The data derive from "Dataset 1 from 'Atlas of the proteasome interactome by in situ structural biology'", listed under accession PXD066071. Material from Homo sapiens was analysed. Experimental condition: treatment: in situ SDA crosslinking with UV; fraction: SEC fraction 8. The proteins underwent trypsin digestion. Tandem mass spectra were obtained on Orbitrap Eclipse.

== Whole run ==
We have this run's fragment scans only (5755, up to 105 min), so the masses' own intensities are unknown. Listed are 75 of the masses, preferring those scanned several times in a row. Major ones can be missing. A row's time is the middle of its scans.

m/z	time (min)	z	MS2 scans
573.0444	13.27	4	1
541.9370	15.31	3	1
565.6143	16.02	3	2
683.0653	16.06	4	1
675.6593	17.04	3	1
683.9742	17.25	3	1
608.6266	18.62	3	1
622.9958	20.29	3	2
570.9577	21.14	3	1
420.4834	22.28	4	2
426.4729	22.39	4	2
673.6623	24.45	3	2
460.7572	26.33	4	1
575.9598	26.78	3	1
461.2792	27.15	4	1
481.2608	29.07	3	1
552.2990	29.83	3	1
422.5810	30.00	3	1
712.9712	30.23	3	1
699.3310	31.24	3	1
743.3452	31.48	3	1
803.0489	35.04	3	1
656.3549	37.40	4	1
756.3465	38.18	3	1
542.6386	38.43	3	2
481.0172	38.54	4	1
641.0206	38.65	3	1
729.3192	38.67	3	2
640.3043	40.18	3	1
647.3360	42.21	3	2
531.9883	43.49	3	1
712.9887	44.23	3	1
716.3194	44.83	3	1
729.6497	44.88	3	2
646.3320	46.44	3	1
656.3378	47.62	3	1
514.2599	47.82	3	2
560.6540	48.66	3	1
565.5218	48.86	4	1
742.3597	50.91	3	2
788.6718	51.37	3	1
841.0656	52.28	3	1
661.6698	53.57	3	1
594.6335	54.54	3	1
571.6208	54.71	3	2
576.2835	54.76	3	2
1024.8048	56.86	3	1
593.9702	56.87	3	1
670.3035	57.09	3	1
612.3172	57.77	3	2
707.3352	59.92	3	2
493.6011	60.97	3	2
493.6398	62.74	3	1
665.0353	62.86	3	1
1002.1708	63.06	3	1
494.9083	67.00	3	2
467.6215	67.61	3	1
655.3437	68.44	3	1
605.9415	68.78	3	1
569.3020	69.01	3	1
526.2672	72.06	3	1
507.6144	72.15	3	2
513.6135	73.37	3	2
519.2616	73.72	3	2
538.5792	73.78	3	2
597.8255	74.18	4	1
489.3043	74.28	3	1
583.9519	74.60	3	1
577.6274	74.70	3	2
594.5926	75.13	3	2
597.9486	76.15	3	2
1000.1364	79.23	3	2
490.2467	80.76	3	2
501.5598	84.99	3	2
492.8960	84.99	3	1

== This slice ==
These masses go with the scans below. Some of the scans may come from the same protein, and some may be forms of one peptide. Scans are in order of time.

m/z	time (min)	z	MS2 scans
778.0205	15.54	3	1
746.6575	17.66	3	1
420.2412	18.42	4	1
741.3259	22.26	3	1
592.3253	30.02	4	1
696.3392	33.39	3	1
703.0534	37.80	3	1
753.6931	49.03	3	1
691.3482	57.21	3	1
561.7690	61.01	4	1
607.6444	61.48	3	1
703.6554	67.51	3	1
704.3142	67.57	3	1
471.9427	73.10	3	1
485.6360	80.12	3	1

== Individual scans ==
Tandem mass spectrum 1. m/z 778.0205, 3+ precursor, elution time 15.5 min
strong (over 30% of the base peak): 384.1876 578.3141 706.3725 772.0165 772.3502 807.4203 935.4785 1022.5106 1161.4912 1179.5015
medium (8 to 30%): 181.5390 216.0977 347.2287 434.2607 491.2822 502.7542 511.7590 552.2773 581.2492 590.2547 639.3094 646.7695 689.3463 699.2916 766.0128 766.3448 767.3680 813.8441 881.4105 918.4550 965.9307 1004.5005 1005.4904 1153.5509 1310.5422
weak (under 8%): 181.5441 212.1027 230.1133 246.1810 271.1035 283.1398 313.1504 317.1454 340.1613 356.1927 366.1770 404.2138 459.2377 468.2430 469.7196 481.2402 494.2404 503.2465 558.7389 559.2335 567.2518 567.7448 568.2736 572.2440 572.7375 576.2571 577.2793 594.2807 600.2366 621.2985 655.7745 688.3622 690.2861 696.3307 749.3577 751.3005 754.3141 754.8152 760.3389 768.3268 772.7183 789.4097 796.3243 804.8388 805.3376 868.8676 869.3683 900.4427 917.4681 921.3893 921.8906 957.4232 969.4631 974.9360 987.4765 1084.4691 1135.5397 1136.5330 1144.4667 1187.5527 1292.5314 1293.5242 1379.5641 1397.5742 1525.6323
Annotation: 807.4203: y8 | 772.3502: prec-NH3 3+ | 1022.5106: y10 | 1179.5015: b14 | 578.3141: y6 | 772.0165: prec-H2O 3+ | 1161.4912: b14-H2O | 706.3725: y7 | 935.4785: y9 | 384.1876: b4 | 491.2822: y5 | 1310.5422: b15 | 1153.5509: y11 | 552.2773: b6 | 881.4105: b10 | 1005.4904: y10-NH3 | 1004.5005: y10-H2O | 767.3680: b9 | 511.7590: y10 2+ | 216.0977: NT internal | 639.3094: b7 | 347.2287: y3 | 918.4550: y9-NH3 | 502.7542: y10-H2O 2+ | 434.2607: y4 | 965.9307: y21-H2O 2+ | 689.3463: y7-NH3 | 1293.5242: b15-NH3 | 974.9360: y21 2+ | 917.4681: y9-H2O | 1397.5742: b16 | 459.2377: y9-H2O 2+ | 246.1810: y2 | 577.2793: y11 2+ | 1292.5314: b15-H2O | 404.2138: y8 2+ | 1379.5641: b16-H2O | 366.1770: b4-H2O | 696.3307: b8 | 503.2465: y10-NH3 2+ | 789.4097: y8-H2O | 1525.6323: b17 | 313.1504: PNT internal | 356.1927: a4 | 621.2985: b7-H2O | 468.2430: y9 2+ | 212.1027: PN internal | 1136.5330: y11-NH3 | 688.3622: y7-H2O | 317.1454: SQT internal | 230.1133: QT internal | 568.2736: y11-H2O 2+ | 749.3577: b9-H2O | 1135.5397: y11-H2O | 283.1398: b3 | 481.2402: b5
Likeliest peptide: APNTPASGANGD(-18.01)GSMSQTQSGSTVK
Est. probability: 60%
Other candidates: APNTPASGANGDGS(-18.01)MSQTQSGSTVK, probability 25%
Source protein: Protease 1 (P15636, Achromobacter lyticus), a common contaminant

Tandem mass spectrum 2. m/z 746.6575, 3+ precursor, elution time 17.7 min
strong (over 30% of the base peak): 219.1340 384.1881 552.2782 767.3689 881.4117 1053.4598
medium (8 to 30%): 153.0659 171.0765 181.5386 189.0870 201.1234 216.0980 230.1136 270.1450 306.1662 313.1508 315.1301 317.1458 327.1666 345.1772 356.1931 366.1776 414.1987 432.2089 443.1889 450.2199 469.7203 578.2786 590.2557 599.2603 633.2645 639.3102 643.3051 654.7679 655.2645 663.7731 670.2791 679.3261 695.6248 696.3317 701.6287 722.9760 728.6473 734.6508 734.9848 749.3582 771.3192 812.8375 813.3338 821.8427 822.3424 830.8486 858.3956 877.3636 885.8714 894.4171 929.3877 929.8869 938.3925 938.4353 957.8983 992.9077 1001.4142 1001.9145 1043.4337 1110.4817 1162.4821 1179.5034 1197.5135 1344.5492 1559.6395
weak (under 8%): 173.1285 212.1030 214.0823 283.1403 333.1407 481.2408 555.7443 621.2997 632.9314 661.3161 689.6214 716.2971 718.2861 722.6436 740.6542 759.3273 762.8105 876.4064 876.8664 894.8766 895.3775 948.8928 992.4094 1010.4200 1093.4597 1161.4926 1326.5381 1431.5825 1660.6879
Annotation: 219.1340: y2 | 384.1881: b4 | 552.2782: b6 | 767.3689: b9 | 1053.4598: b12 | 881.4117: b10 | 450.2199: y5 | 639.3102: b7 | 270.1450: TPA internal | 679.3261: y7 | 1179.5034: b14-H2O | 1110.4817: b13 | 894.4171: y9 | 1197.5135: b14 | 201.1234: y2-H2O | 696.3317: b8 | 722.9760: y23 3+ | 1344.5492: b15 | 578.2786: y6 | 216.0980: NT internal | 366.1776: b4-H2O | 189.0870: ST internal | 1559.6395: b17 | 230.1136: QT internal | 306.1662: y3 | 432.2089: y5-H2O | 356.1931: a4 | 749.3582: b9-H2O | 938.4353: b11 | 313.1508: PNT internal | 171.0765: ST-H2O internal | 345.1772: y4-H2O | 317.1458: SQT internal | 621.2997: b7-H2O | 212.1030: PN internal | 1093.4597: b13-NH3 | 876.4064: y9-H2O | 283.1403: b3 | 333.1407: SGST internal | 740.6542: prec-H2O 3+ | 1660.6879: b18 | 1326.5381: b15-H2O | 661.3161: y7-H2O | 1431.5825: b16 | 481.2408: b5
Likeliest peptide: APNTPASGANGDGSM(+15.99)SQTQSGSTV
Est. probability: 90%
Other candidates: PANTPASGANGDGSM(+15.99)SQTQSGSTV, probability 10%
Source protein: Protease 1 (P15636, Achromobacter lyticus), a common contaminant

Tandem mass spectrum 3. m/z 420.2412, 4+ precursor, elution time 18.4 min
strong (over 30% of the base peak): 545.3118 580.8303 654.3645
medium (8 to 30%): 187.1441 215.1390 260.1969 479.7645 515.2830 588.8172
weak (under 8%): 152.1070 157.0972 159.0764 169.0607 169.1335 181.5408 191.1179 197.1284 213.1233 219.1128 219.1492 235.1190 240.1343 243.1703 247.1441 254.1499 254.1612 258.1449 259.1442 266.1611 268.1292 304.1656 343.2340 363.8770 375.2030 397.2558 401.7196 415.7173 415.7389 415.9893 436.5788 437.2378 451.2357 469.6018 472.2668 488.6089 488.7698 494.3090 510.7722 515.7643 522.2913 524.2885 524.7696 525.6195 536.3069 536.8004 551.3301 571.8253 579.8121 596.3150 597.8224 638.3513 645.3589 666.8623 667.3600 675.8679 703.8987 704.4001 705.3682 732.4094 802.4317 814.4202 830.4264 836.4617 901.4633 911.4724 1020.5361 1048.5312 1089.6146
Annotation: 654.3645: y12 2+ | 545.3118: y10 2+ | 580.8303: y11 2+ | 187.1441: a2 | 215.1390: b2 | 260.1969: y2 | 436.5788: y12 3+ | 732.4094: y14 2+ | 258.1449: TGV internal | 159.0764: TG internal | 704.4001: y13 2+ isotope | 703.8987: y13 2+ | 191.1179: FA-CO internal | 304.1656: GVF internal | 645.3589: y12-H2O 2+ | 157.0972: GV internal | 522.2913: y15 3+ | 415.9893: prec-NH3 4+ | 219.1128: FA internal | 836.4617: y8 | 415.7389: prec-H2O 4+ | 488.6089: y14 3+ | 254.1499: b3-H2O | 1089.6146: y10 | 469.6018: y13 3+ | 536.3069: y10-H2O 2+ | 363.8770: y10 3+ | 596.3150: PRPSTG internal | 240.1343: TGV-H2O internal | 247.1441: y7 3+ | 472.2668: FAPR internal | 197.1284: b2-H2O | 254.1612: PR internal | 536.8004: y10-NH3 2+ | 266.1611: HK internal | 494.3090: y4 | 551.3301: y5 | 397.2558: y3 | 571.8253: y11-H2O 2+ | 375.2030: GVFA internal | 235.1190: PH internal | 243.1703: y2-NH3
Likeliest peptide: LTGVFAPRPSTGPHKL
Est. probability: 99%
Source protein: Small ribosomal subunit protein eS4, X isoform (RPS4X, P62701) (or a close relative)

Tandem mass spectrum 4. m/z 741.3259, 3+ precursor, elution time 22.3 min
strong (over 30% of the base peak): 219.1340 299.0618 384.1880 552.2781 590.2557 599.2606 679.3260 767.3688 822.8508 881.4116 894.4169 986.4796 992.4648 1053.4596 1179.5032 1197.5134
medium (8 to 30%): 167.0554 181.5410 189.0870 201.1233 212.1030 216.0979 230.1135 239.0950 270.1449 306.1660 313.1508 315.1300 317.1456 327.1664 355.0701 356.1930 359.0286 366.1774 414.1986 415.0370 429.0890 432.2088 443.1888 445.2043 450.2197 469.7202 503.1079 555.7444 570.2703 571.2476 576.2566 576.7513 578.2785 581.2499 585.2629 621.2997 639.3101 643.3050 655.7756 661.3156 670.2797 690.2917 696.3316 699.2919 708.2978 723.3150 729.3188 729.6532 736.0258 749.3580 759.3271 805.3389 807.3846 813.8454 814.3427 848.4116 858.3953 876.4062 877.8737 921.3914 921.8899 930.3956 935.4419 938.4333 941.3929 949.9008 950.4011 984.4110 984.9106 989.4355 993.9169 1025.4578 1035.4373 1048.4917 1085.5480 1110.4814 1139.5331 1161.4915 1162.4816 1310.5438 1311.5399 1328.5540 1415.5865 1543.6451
Relative to scan 2, the neutral mass is about 15.99 Da lighter. Shared peaks include that scan's b13, b14, y2, y3, y5, y6, y7 and y9. Shifted by that mass: that scan's b15 to 1328.5540, b16 to 1415.5865, b17 to 1543.6451.
Annotation: 219.1340: y2 | 384.1880: b4 | 1179.5032: b14-H2O | 1197.5134: b14 | 552.2781: b6 | 894.4169: y9 | 767.3688: b9 | 1053.4596: b12 | 881.4116: b10 | 679.3260: y7 | 450.2197: y5 | 639.3101: b7 | 1328.5540: b15 | 1110.4814: b13 | 696.3316: b8 | 216.0979: NT internal | 1025.4578: y10 | 807.3846: y8 | 578.2785: y6 | 876.4062: y9-H2O | 270.1449: TPA internal | 201.1233: y2-H2O | 230.1135: QT internal | 1311.5399: b15-H2O isotope | 317.1456: SQT internal | 938.4333: b11 | 356.1930: a4 | 366.1774: b4-H2O | 1415.5865: b16 | 432.2088: y5-H2O | 1543.6451: b17 | 313.1508: PNT internal | 212.1030: PN internal | 189.0870: ST internal | 1310.5438: b15-H2O | 749.3580: b9-H2O | 621.2997: b7-H2O | 306.1660: y3 | 661.3156: y7-H2O | 445.2043: SQTQ internal
Likeliest peptide: APNTPASGANGDGSMSQTQSGSTV
Est. probability: 98%
Source protein: Protease 1 (P15636, Achromobacter lyticus), a common contaminant

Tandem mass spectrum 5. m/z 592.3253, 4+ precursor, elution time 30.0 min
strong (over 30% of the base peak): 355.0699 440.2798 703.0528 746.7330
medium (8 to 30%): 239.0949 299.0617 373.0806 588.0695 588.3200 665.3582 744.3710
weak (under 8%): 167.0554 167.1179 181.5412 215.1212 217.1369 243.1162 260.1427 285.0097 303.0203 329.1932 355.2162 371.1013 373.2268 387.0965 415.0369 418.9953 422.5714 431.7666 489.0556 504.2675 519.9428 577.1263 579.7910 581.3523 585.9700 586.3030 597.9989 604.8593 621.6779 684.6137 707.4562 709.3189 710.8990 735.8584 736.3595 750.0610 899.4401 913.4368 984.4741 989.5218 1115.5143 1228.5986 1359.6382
Annotation: 440.2798: y8 2+ | 703.0528: y19 3+ | 746.7330: y20 3+ | 588.3200: prec-NH3 4+ isotope | 665.3582: y18 3+ | 588.0695: prec-NH3 4+ | 744.3710: b13 2+ | 621.6779: y17 3+ | 604.8593: y11 2+ | 597.9989: y16 3+ | 710.8990: y13 2+ | 373.2268: b3 | 243.1162: b2-NH3 | 260.1427: b2 | 329.1932: y3 | 355.2162: b3-H2O | 736.3595: b13-NH3 2+ isotope | 431.7666: y8-NH3 2+ | 581.3523: y5-NH3 | 735.8584: b13-NH3 2+ | 504.2675: b4 | 579.7910: b10 2+
Likeliest peptide: KMIMATNRPDTLDPALLRPGR
Est. probability: 90%
Source protein: 26S proteasome regulatory subunit 10B (PSMC6, P62333)

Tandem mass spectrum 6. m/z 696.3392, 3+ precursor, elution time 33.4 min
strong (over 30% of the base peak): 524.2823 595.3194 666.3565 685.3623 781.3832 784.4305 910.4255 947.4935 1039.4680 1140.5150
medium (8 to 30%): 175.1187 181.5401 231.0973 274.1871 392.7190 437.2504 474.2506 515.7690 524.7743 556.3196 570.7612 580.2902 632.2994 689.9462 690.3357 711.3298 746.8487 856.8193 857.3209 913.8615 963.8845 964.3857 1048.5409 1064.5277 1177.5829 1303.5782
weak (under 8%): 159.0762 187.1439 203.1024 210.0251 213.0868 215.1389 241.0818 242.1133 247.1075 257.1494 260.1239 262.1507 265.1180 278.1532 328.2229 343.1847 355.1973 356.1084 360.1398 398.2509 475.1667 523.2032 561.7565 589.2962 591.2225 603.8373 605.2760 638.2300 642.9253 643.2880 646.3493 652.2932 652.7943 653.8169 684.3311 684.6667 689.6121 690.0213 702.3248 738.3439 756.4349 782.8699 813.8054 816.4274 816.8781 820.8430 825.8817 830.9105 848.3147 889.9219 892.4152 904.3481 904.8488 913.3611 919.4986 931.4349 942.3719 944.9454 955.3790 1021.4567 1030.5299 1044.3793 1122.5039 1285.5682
Annotation: 784.4305: b8 | 685.3623: b7 | 910.4255: y8 | 781.3832: y7 | 947.4935: b9 | 524.2823: y4 | 1140.5150: y10 | 595.3194: y5 | 1039.4680: y9 | 666.3565: y6 | 690.3357: prec-H2O 3+ | 580.2902: b11-H2O 2+ | 1048.5409: b10 | 1303.5782: y11 | 515.7690: b10-H2O 2+ | 437.2504: y3 | 524.7743: b10 2+ | 746.8487: b14 2+ | 392.7190: b8 2+ | 711.3298: b13 2+ | 175.1187: y1 | 474.2506: b9 2+ | 1177.5829: b11 | 556.3196: b6 | 231.0973: TE internal | 274.1871: y2 | 570.7612: y10 2+ | 159.0762: SA internal | 1030.5299: b10-H2O | 756.4349: a8 | 247.1075: YT-H2O internal | 702.3248: b13-H2O 2+ | 643.2880: y11-H2O 2+ | 652.7943: y11 2+ isotope | 919.4986: a9 | 653.8169: b12 2+ | 343.1847: b7 2+ | 1021.4567: y9-H2O | 265.1180: YT internal | 652.2932: y11 2+ | 398.2509: b4 | 1122.5039: y10-H2O | 475.1667: TEED internal | 892.4152: y8-H2O | 203.1024: TE-CO internal | 561.7565: y10-H2O 2+ | 1285.5682: y11-H2O | 360.1398: TEE internal | 816.8781: b16-H2O 2+ | 523.2032: YTEE internal | 825.8817: b16 2+ | 589.2962: b11 2+ | 213.0868: TE-H2O internal
Likeliest peptide: RGAISAEVYTEEDAASYVR
Est. probability: 99%
Source protein: cAMP-dependent protein kinase type I-alpha regulatory subunit (PRKAR1A, P10644)

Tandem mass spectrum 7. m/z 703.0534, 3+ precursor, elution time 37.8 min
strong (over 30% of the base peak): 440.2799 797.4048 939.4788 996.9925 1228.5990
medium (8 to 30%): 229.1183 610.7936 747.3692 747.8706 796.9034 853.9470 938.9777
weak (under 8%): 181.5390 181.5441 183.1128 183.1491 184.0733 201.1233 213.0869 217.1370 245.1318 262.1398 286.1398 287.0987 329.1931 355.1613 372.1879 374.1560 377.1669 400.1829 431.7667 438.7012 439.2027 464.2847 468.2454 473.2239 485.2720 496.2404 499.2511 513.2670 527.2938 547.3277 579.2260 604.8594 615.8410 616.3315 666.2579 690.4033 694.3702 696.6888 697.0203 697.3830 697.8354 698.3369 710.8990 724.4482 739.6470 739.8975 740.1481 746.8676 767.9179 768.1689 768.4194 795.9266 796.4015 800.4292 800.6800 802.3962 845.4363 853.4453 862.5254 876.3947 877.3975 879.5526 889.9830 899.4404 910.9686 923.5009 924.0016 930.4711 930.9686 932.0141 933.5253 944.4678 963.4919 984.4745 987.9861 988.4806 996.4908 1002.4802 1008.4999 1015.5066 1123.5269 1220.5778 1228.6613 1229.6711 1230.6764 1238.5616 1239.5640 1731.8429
Against scan 5, the neutral mass is about 259.13 Da lighter. Shared peaks include that scan's y3, y8 2+, y11 2+ and y13 2+. Moved by the same mass: that scan's b4 to 245.1318 (b2 here).
Annotation: 440.2799: y8 2+ | 1228.5990: b11 | 604.8594: y11 2+ | 899.4404: b8 | 924.0016: y17-NH3 2+ isotope | 217.1370: a2 | 431.7667: y8-NH3 2+ | 710.8990: y13 2+ | 923.5009: y17-NH3 2+ | 329.1931: y3 | 697.3830: prec-NH3 3+ | 879.5526: y8 | 889.9830: b16 2+ | 245.1318: b2 | 932.0141: y17 2+ | 862.5254: y8-NH3
Likeliest peptide: IMATNRPDTLDPALLRPGR
Est. probability: 60%
Source protein: 26S proteasome regulatory subunit 10B (PSMC6, P62333), if the peptide is right

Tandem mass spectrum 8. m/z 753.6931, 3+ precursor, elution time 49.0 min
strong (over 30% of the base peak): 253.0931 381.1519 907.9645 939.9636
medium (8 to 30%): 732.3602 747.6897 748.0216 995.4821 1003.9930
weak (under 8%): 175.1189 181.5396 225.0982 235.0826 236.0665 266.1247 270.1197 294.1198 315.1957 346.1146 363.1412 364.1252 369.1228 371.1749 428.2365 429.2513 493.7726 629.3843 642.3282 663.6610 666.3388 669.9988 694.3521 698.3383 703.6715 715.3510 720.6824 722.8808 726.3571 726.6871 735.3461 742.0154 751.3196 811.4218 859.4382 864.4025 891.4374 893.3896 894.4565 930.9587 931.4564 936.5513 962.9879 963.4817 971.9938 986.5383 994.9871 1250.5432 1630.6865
Annotation: 939.9636: y16 2+ | 253.0931: b2 | 907.9645: y16-CH4SO 2+ | 381.1519: b3 | 748.0216: prec-NH3 3+ | 1003.9930: y17 2+ | 732.3602: prec-CH4SO 3+ | 747.6897: prec-H2O 3+ | 995.4821: y17-NH3 2+ | 315.1957: y6 2+ | 629.3843: y6 | 363.1412: b3-H2O | 971.9938: y17-CH4SO 2+ | 715.3510: y18 3+ | 364.1252: b3-NH3 | 931.4564: y16-NH3 2+ | 493.7726: y9 2+ | 994.9871: y17-H2O 2+ | 698.3383: y12 2+ | 225.0982: a2 | 930.9587: y16-H2O 2+ | 986.5383: y9 | 891.4374: y15 2+ | 266.1247: HQ internal | 175.1189: y1 | 235.0826: b2-H2O | 666.3388: y12-CH4SO 2+ | 811.4218: y14 2+ | 1630.6865: b13 | 859.4382: y15-CH4SO 2+ | 751.3196: b6 | 371.1749: PC(+57.02)I internal | 428.2365: y4-NH3 | 864.4025: b7 | 429.2513: y8 2+
Likeliest peptide: DHQPC(+57.02)IIFM(+15.99)DEIDAIGGRR
Est. probability: 99%
Source protein: 26S proteasome regulatory subunit 10B (PSMC6, P62333)

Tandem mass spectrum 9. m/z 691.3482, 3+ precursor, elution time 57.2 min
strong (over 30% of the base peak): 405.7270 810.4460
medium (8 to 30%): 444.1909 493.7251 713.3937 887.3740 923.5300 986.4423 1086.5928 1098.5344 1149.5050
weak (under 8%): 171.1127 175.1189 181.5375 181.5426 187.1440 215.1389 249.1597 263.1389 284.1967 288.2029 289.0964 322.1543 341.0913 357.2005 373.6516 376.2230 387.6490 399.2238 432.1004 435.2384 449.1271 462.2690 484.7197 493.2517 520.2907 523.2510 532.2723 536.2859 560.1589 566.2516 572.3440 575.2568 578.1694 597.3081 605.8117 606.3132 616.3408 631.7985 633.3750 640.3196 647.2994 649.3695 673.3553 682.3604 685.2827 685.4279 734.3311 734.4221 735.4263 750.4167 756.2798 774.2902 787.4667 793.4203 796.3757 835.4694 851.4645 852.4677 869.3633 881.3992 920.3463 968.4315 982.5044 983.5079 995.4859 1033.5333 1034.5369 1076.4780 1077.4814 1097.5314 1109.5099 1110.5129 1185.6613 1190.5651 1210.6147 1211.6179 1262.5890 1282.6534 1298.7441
Annotation: 810.4460: y7 | 405.7270: y7 2+ | 986.4423: b8 | 887.3740: b7 | 1149.5050: b9 | 1086.5928: y9 | 923.5300: y8 | 713.3937: y6 | 774.2902: b6 | 756.2798: b6-H2O | 560.1589: b4-H2O | 578.1694: b4 | 357.2005: y6 2+ | 968.4315: b8-H2O | 1185.6613: y10 | 869.3633: b7-H2O | 1262.5890: b10 | 175.1189: y1 | 793.4203: y7-NH3 | 288.2029: y2 | 289.0964: C(+57.02)Q internal | 462.2690: y8 2+ | 1298.7441: y11 | 449.1271: C(+57.02)C(+57.02)Q internal | 376.2230: LVY internal | 572.3440: PVLVY internal | 263.1389: VY internal | 432.1004: b3-H2O | 616.3408: y5 | 523.2510: PPQAE internal | 685.4279: PVLVYI internal
Likeliest peptide: EC(+57.02)C(+57.02)QPVLVYIPPQAELR
Est. probability: 99%
Source protein: Acetyl-CoA carboxylase 1 (ACACA, Q13085)

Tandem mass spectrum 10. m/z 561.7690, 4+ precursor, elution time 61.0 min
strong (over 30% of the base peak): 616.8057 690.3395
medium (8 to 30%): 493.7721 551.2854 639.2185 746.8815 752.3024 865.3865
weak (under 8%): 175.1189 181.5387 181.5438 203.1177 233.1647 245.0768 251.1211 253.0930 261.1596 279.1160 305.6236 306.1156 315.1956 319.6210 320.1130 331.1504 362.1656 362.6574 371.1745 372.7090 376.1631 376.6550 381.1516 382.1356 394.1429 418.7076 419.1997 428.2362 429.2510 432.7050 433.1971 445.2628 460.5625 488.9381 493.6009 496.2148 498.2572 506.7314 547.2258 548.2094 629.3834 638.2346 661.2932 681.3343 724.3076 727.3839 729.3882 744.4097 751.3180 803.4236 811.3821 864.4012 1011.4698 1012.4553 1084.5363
Compared with scan 8, the neutral mass is about 15.01 Da lighter. Recurring here: scan 8's b2, y1, y6, y6 2+, y8 2+ and y9 2+.
Annotation: 690.3395: y12 2+ | 616.8057: y11 2+ | 551.2854: y10 2+ | 746.8815: y13 2+ | 752.3024: b6 | 639.2185: b5 | 493.7721: y9 2+ | 865.3865: b7 | 382.1356: b3 | 315.1956: y6 2+ | 629.3834: y6 | 460.5625: y12 3+ | 429.2510: y8 2+ | 376.6550: b6 2+ | 251.1211: FM-CO internal | 803.4236: y14 2+ | 724.3076: a6 | 433.1971: b7 2+ | 175.1189: y1 | 253.0930: b2 | 320.1130: b5 2+ | 428.2362: y4-NH3 | 727.3839: y7-NH3 | 371.1745: PC(+57.02)I internal | 1012.4553: b8 | 498.2572: y13 3+ | 233.1647: IF-CO internal | 261.1596: IF internal | 1084.5363: y10-NH3 | 394.1429: FMD internal | 279.1160: FM internal | 506.7314: b8 2+ | 372.7090: y7 2+ | 681.3343: y12-H2O 2+ | 445.2628: y4 | 245.0768: DE internal | 744.4097: y7
Likeliest peptide: DHQ(+0.98)PC(+57.02)IIFMDEIDAIGGRR
Est. probability: 98%
Source protein: 26S proteasome regulatory subunit 10B (PSMC6, P62333)

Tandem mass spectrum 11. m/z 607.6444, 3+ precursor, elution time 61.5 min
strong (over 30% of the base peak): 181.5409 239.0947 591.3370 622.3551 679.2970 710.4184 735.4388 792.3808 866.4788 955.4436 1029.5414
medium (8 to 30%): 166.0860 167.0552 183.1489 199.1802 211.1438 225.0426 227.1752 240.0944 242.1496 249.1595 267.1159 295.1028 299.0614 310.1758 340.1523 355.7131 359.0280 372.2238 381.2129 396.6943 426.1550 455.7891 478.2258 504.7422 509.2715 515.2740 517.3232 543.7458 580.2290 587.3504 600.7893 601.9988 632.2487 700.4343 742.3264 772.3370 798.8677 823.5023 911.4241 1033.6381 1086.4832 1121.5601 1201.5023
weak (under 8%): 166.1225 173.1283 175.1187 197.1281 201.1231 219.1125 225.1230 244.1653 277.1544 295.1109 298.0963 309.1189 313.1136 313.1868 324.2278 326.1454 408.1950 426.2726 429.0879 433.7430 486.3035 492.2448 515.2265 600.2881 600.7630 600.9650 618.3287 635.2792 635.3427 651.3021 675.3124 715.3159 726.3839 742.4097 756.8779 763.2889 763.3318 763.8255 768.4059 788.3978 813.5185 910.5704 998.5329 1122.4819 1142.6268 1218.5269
Annotation: 679.2970: b7 | 792.3808: b8 | 735.4388: y6 | 1029.5414: y8 | 866.4788: y7 | 622.3551: y5 | 955.4436: b9 | 426.1550: b4 | 478.2258: b9 2+ | 509.2715: y4 | 580.2290: b6 | 381.2129: y3 | 1086.4832: b10 | 396.6943: b8 2+ | 310.1758: y2 | 199.1802: LI-CO internal | 340.1523: b7 2+ | 515.2740: y8 2+ | 267.1159: YM-CO internal | 543.7458: b10 2+ | 600.7893: b11 2+ isotope | 242.1496: IQ internal | 227.1752: LI internal | 249.1595: IY-CO internal | 651.3021: a7 | 277.1544: IY internal | 600.2881: b11 2+ | 426.2726: LIQA internal | 295.1109: YM internal | 298.0963: b2 | 313.1868: IQA internal | 492.2448: y4-NH3 | 1142.6268: y9 | 408.1950: IYM internal | 433.7430: y7 2+
Likeliest peptide: C(+57.02)HGAPGVIYMLIQAYK
Est. probability: 99%
Source protein: Glutathione S-transferase LANCL1 (LANCL1, O43813)

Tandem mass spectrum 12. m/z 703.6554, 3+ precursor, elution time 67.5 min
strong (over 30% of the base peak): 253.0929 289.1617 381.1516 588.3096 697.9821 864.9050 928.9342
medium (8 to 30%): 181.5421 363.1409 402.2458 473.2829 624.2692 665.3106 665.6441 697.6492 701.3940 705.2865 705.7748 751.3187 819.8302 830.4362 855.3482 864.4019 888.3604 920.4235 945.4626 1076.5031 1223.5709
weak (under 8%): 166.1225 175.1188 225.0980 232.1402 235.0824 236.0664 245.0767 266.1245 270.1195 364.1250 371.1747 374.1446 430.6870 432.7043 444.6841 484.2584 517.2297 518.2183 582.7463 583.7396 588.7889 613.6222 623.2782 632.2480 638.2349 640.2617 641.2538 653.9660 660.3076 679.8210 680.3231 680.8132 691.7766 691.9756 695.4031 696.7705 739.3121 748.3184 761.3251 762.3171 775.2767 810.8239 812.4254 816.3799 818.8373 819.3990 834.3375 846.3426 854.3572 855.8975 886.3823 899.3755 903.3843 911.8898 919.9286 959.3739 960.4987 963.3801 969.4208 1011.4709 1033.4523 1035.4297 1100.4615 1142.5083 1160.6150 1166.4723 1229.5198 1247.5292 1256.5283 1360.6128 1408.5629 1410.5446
Annotation: -
Likeliest peptide: not identified

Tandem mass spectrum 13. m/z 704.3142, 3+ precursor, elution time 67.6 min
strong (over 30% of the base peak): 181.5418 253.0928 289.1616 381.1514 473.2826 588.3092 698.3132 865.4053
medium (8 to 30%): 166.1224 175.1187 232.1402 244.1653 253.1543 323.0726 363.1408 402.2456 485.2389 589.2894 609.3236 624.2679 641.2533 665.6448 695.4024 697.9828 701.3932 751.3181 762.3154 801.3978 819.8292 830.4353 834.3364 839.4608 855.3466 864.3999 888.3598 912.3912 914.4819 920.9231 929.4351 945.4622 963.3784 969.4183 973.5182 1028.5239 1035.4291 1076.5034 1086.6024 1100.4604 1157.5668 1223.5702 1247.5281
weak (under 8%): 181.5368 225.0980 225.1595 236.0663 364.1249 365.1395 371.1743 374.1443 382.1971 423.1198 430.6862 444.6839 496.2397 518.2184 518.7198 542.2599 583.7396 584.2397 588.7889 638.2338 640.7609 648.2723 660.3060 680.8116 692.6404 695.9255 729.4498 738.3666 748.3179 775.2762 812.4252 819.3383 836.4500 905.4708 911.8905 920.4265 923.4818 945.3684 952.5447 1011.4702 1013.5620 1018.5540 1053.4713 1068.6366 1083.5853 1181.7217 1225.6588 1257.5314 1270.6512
Annotation: -
Likeliest peptide: no reliable match

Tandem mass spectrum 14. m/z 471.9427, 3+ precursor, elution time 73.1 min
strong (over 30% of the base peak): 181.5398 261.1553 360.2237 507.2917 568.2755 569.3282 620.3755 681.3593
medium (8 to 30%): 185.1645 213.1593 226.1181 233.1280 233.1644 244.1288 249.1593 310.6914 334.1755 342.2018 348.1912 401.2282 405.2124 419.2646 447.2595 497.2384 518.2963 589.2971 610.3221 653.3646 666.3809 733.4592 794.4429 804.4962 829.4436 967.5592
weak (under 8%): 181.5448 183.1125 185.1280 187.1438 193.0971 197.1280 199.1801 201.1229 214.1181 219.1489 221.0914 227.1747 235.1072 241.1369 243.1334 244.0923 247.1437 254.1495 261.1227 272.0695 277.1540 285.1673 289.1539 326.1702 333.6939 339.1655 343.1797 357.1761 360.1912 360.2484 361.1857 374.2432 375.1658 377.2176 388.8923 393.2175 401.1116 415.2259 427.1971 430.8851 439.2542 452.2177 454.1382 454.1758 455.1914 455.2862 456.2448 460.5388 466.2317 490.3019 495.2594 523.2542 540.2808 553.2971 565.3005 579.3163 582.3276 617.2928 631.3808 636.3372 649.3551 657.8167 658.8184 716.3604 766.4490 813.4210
Annotation: 507.2917: y4 | 620.3755: y5 | 681.3593: b6 | 261.1553: y2 | 360.2237: y3 | 334.1755: b3 | 733.4592: y6 | 794.4429: b7 | 653.3646: a6 | 610.3221: b5 | 244.1288: y2-NH3 | 804.4962: y7 | 447.2595: b4 | 310.6914: y5 2+ | 497.2384: GYIY internal | 249.1593: YI-CO internal | 419.2646: a4 | 967.5592: y8 | 348.1912: IYA internal | 582.3276: a5 | 254.1495: y4 2+ | 766.4490: a7 | 227.1747: LL internal | 277.1540: YI internal | 247.1437: FV internal | 199.1801: LL-CO internal | 219.1489: FV-CO internal | 214.1181: VN internal | 361.1857: FVN internal | 374.2432: LLF internal | 193.0971: GY-CO internal | 235.1072: YA internal | 221.0914: GY internal | 185.1280: AL internal
Likeliest peptide: IGYIYALLFVNK
Est. probability: 99%
Source protein: Glutathione S-transferase LANCL1 (LANCL1, O43813)

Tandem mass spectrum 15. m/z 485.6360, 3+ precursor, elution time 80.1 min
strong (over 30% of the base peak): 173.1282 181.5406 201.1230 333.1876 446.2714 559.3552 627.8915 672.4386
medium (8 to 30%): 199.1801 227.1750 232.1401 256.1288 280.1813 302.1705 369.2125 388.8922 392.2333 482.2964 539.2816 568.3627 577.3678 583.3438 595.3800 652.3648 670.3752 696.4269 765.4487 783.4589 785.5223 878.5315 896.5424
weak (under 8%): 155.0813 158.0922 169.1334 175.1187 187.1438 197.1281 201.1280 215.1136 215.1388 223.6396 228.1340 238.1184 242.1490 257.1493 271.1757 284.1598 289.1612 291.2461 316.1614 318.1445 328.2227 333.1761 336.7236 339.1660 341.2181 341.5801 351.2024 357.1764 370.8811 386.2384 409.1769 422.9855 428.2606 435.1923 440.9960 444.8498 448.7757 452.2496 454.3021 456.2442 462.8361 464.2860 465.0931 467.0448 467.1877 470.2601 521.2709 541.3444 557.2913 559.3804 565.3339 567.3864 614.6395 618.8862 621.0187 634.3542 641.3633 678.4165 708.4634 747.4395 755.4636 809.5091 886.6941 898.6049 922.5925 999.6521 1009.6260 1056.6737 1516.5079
Annotation: 559.3552: y5 | 446.2714: y4 | 173.1282: a2 | 672.4386: y6 | 333.1876: y3 | 201.1230: b2 | 627.8915: y12 2+ | 785.5223: y7 | 670.3752: b7 | 577.3678: y11 2+ | 765.4487: b8-H2O | 783.4589: b8 | 652.3648: b7-H2O | 302.1705: b3 | 232.1401: y2 | 199.1801: IL-CO internal | 482.2964: PGTIL internal | 227.1750: IL internal | 595.3800: PGTILI internal | 256.1288: TPG internal | 369.2125: ITPG internal | 280.1813: y5 2+ | 539.2816: b6-H2O | 896.5424: b9 | 878.5315: b9-H2O | 568.3627: y11-H2O 2+ | 557.2913: b6 | 1056.6737: y10 | 238.1184: TPG-H2O internal | 898.6049: y8 | 357.1764: TPGT internal | 999.6521: y9 | 336.7236: y6 2+ | 428.2606: y4-H2O | 197.1281: IT-H2O internal | 187.1438: IT-CO internal | 175.1187: y1 | 328.2227: TIL internal | 618.8862: y12-H2O 2+ | 155.0813: PG internal | 215.1388: IT internal | 1009.6260: b10 | 215.1136: y2-NH3 | 316.1614: y3-NH3 | 541.3444: y5-H2O | 158.0922: y1-NH3 | 456.2442: b5 | 223.6396: y4 2+ | 284.1598: b3-H2O | 755.4636: a8 | 271.1757: y5-H2O 2+
Likeliest peptide: SITPGTILIILTGR
Est. probability: 99%
Source protein: Large ribosomal subunit protein eL6 (RPL6, Q02878)

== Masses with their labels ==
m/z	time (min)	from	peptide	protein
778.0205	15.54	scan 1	APNTPASGANGD(-18.01)GSMSQTQSGSTVK (site uncertain)	Protease 1 (P15636) of Achromobacter lyticus, a contaminant
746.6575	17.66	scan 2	APNTPASGANGDGSM(+15.99)SQTQSGSTV	Protease 1 (P15636) of Achromobacter lyticus, a contaminant
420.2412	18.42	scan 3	LTGVFAPRPSTGPHKL	RPS4X (or a close relative)
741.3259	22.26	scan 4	APNTPASGANGDGSMSQTQSGSTV	Protease 1 (P15636) of Achromobacter lyticus, a contaminant
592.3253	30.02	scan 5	KMIMATNRPDTLDPALLRPGR	PSMC6
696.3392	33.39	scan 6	RGAISAEVYTEEDAASYVR	PRKAR1A
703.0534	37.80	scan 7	IMATNRPDTLDPALLRPGR (uncertain)	PSMC6, if the peptide is right
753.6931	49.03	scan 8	DHQPC(+57.02)IIFM(+15.99)DEIDAIGGRR	PSMC6
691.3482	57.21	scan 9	EC(+57.02)C(+57.02)QPVLVYIPPQAELR	ACACA
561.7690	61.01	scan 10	DHQ(+0.98)PC(+57.02)IIFMDEIDAIGGRR	PSMC6
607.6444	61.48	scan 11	C(+57.02)HGAPGVIYMLIQAYK	LANCL1
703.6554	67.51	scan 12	unassigned	-
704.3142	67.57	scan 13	unassigned	-
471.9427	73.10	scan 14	IGYIYALLFVNK	LANCL1
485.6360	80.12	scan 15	SITPGTILIILTGR	RPL6

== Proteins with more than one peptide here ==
- Scans 1, 2 and 4: 2 peptides of Protease 1 (P15636, Achromobacter lyticus), a common contaminant. These scans cover residues 287-311 of its 653 residues.
- Scans 5, 8 and 10: 2 peptides of 26S proteasome regulatory subunit 10B (PSMC6, P62333). These scans cover residues 224-242 and 274-294 of its 389 residues. Scan 7 may belong here too.
- Scans 11 and 14: 2 peptides of Glutathione S-transferase LANCL1 (LANCL1, O43813). These scans cover residues 156-167 and 276-291 of its 399 residues.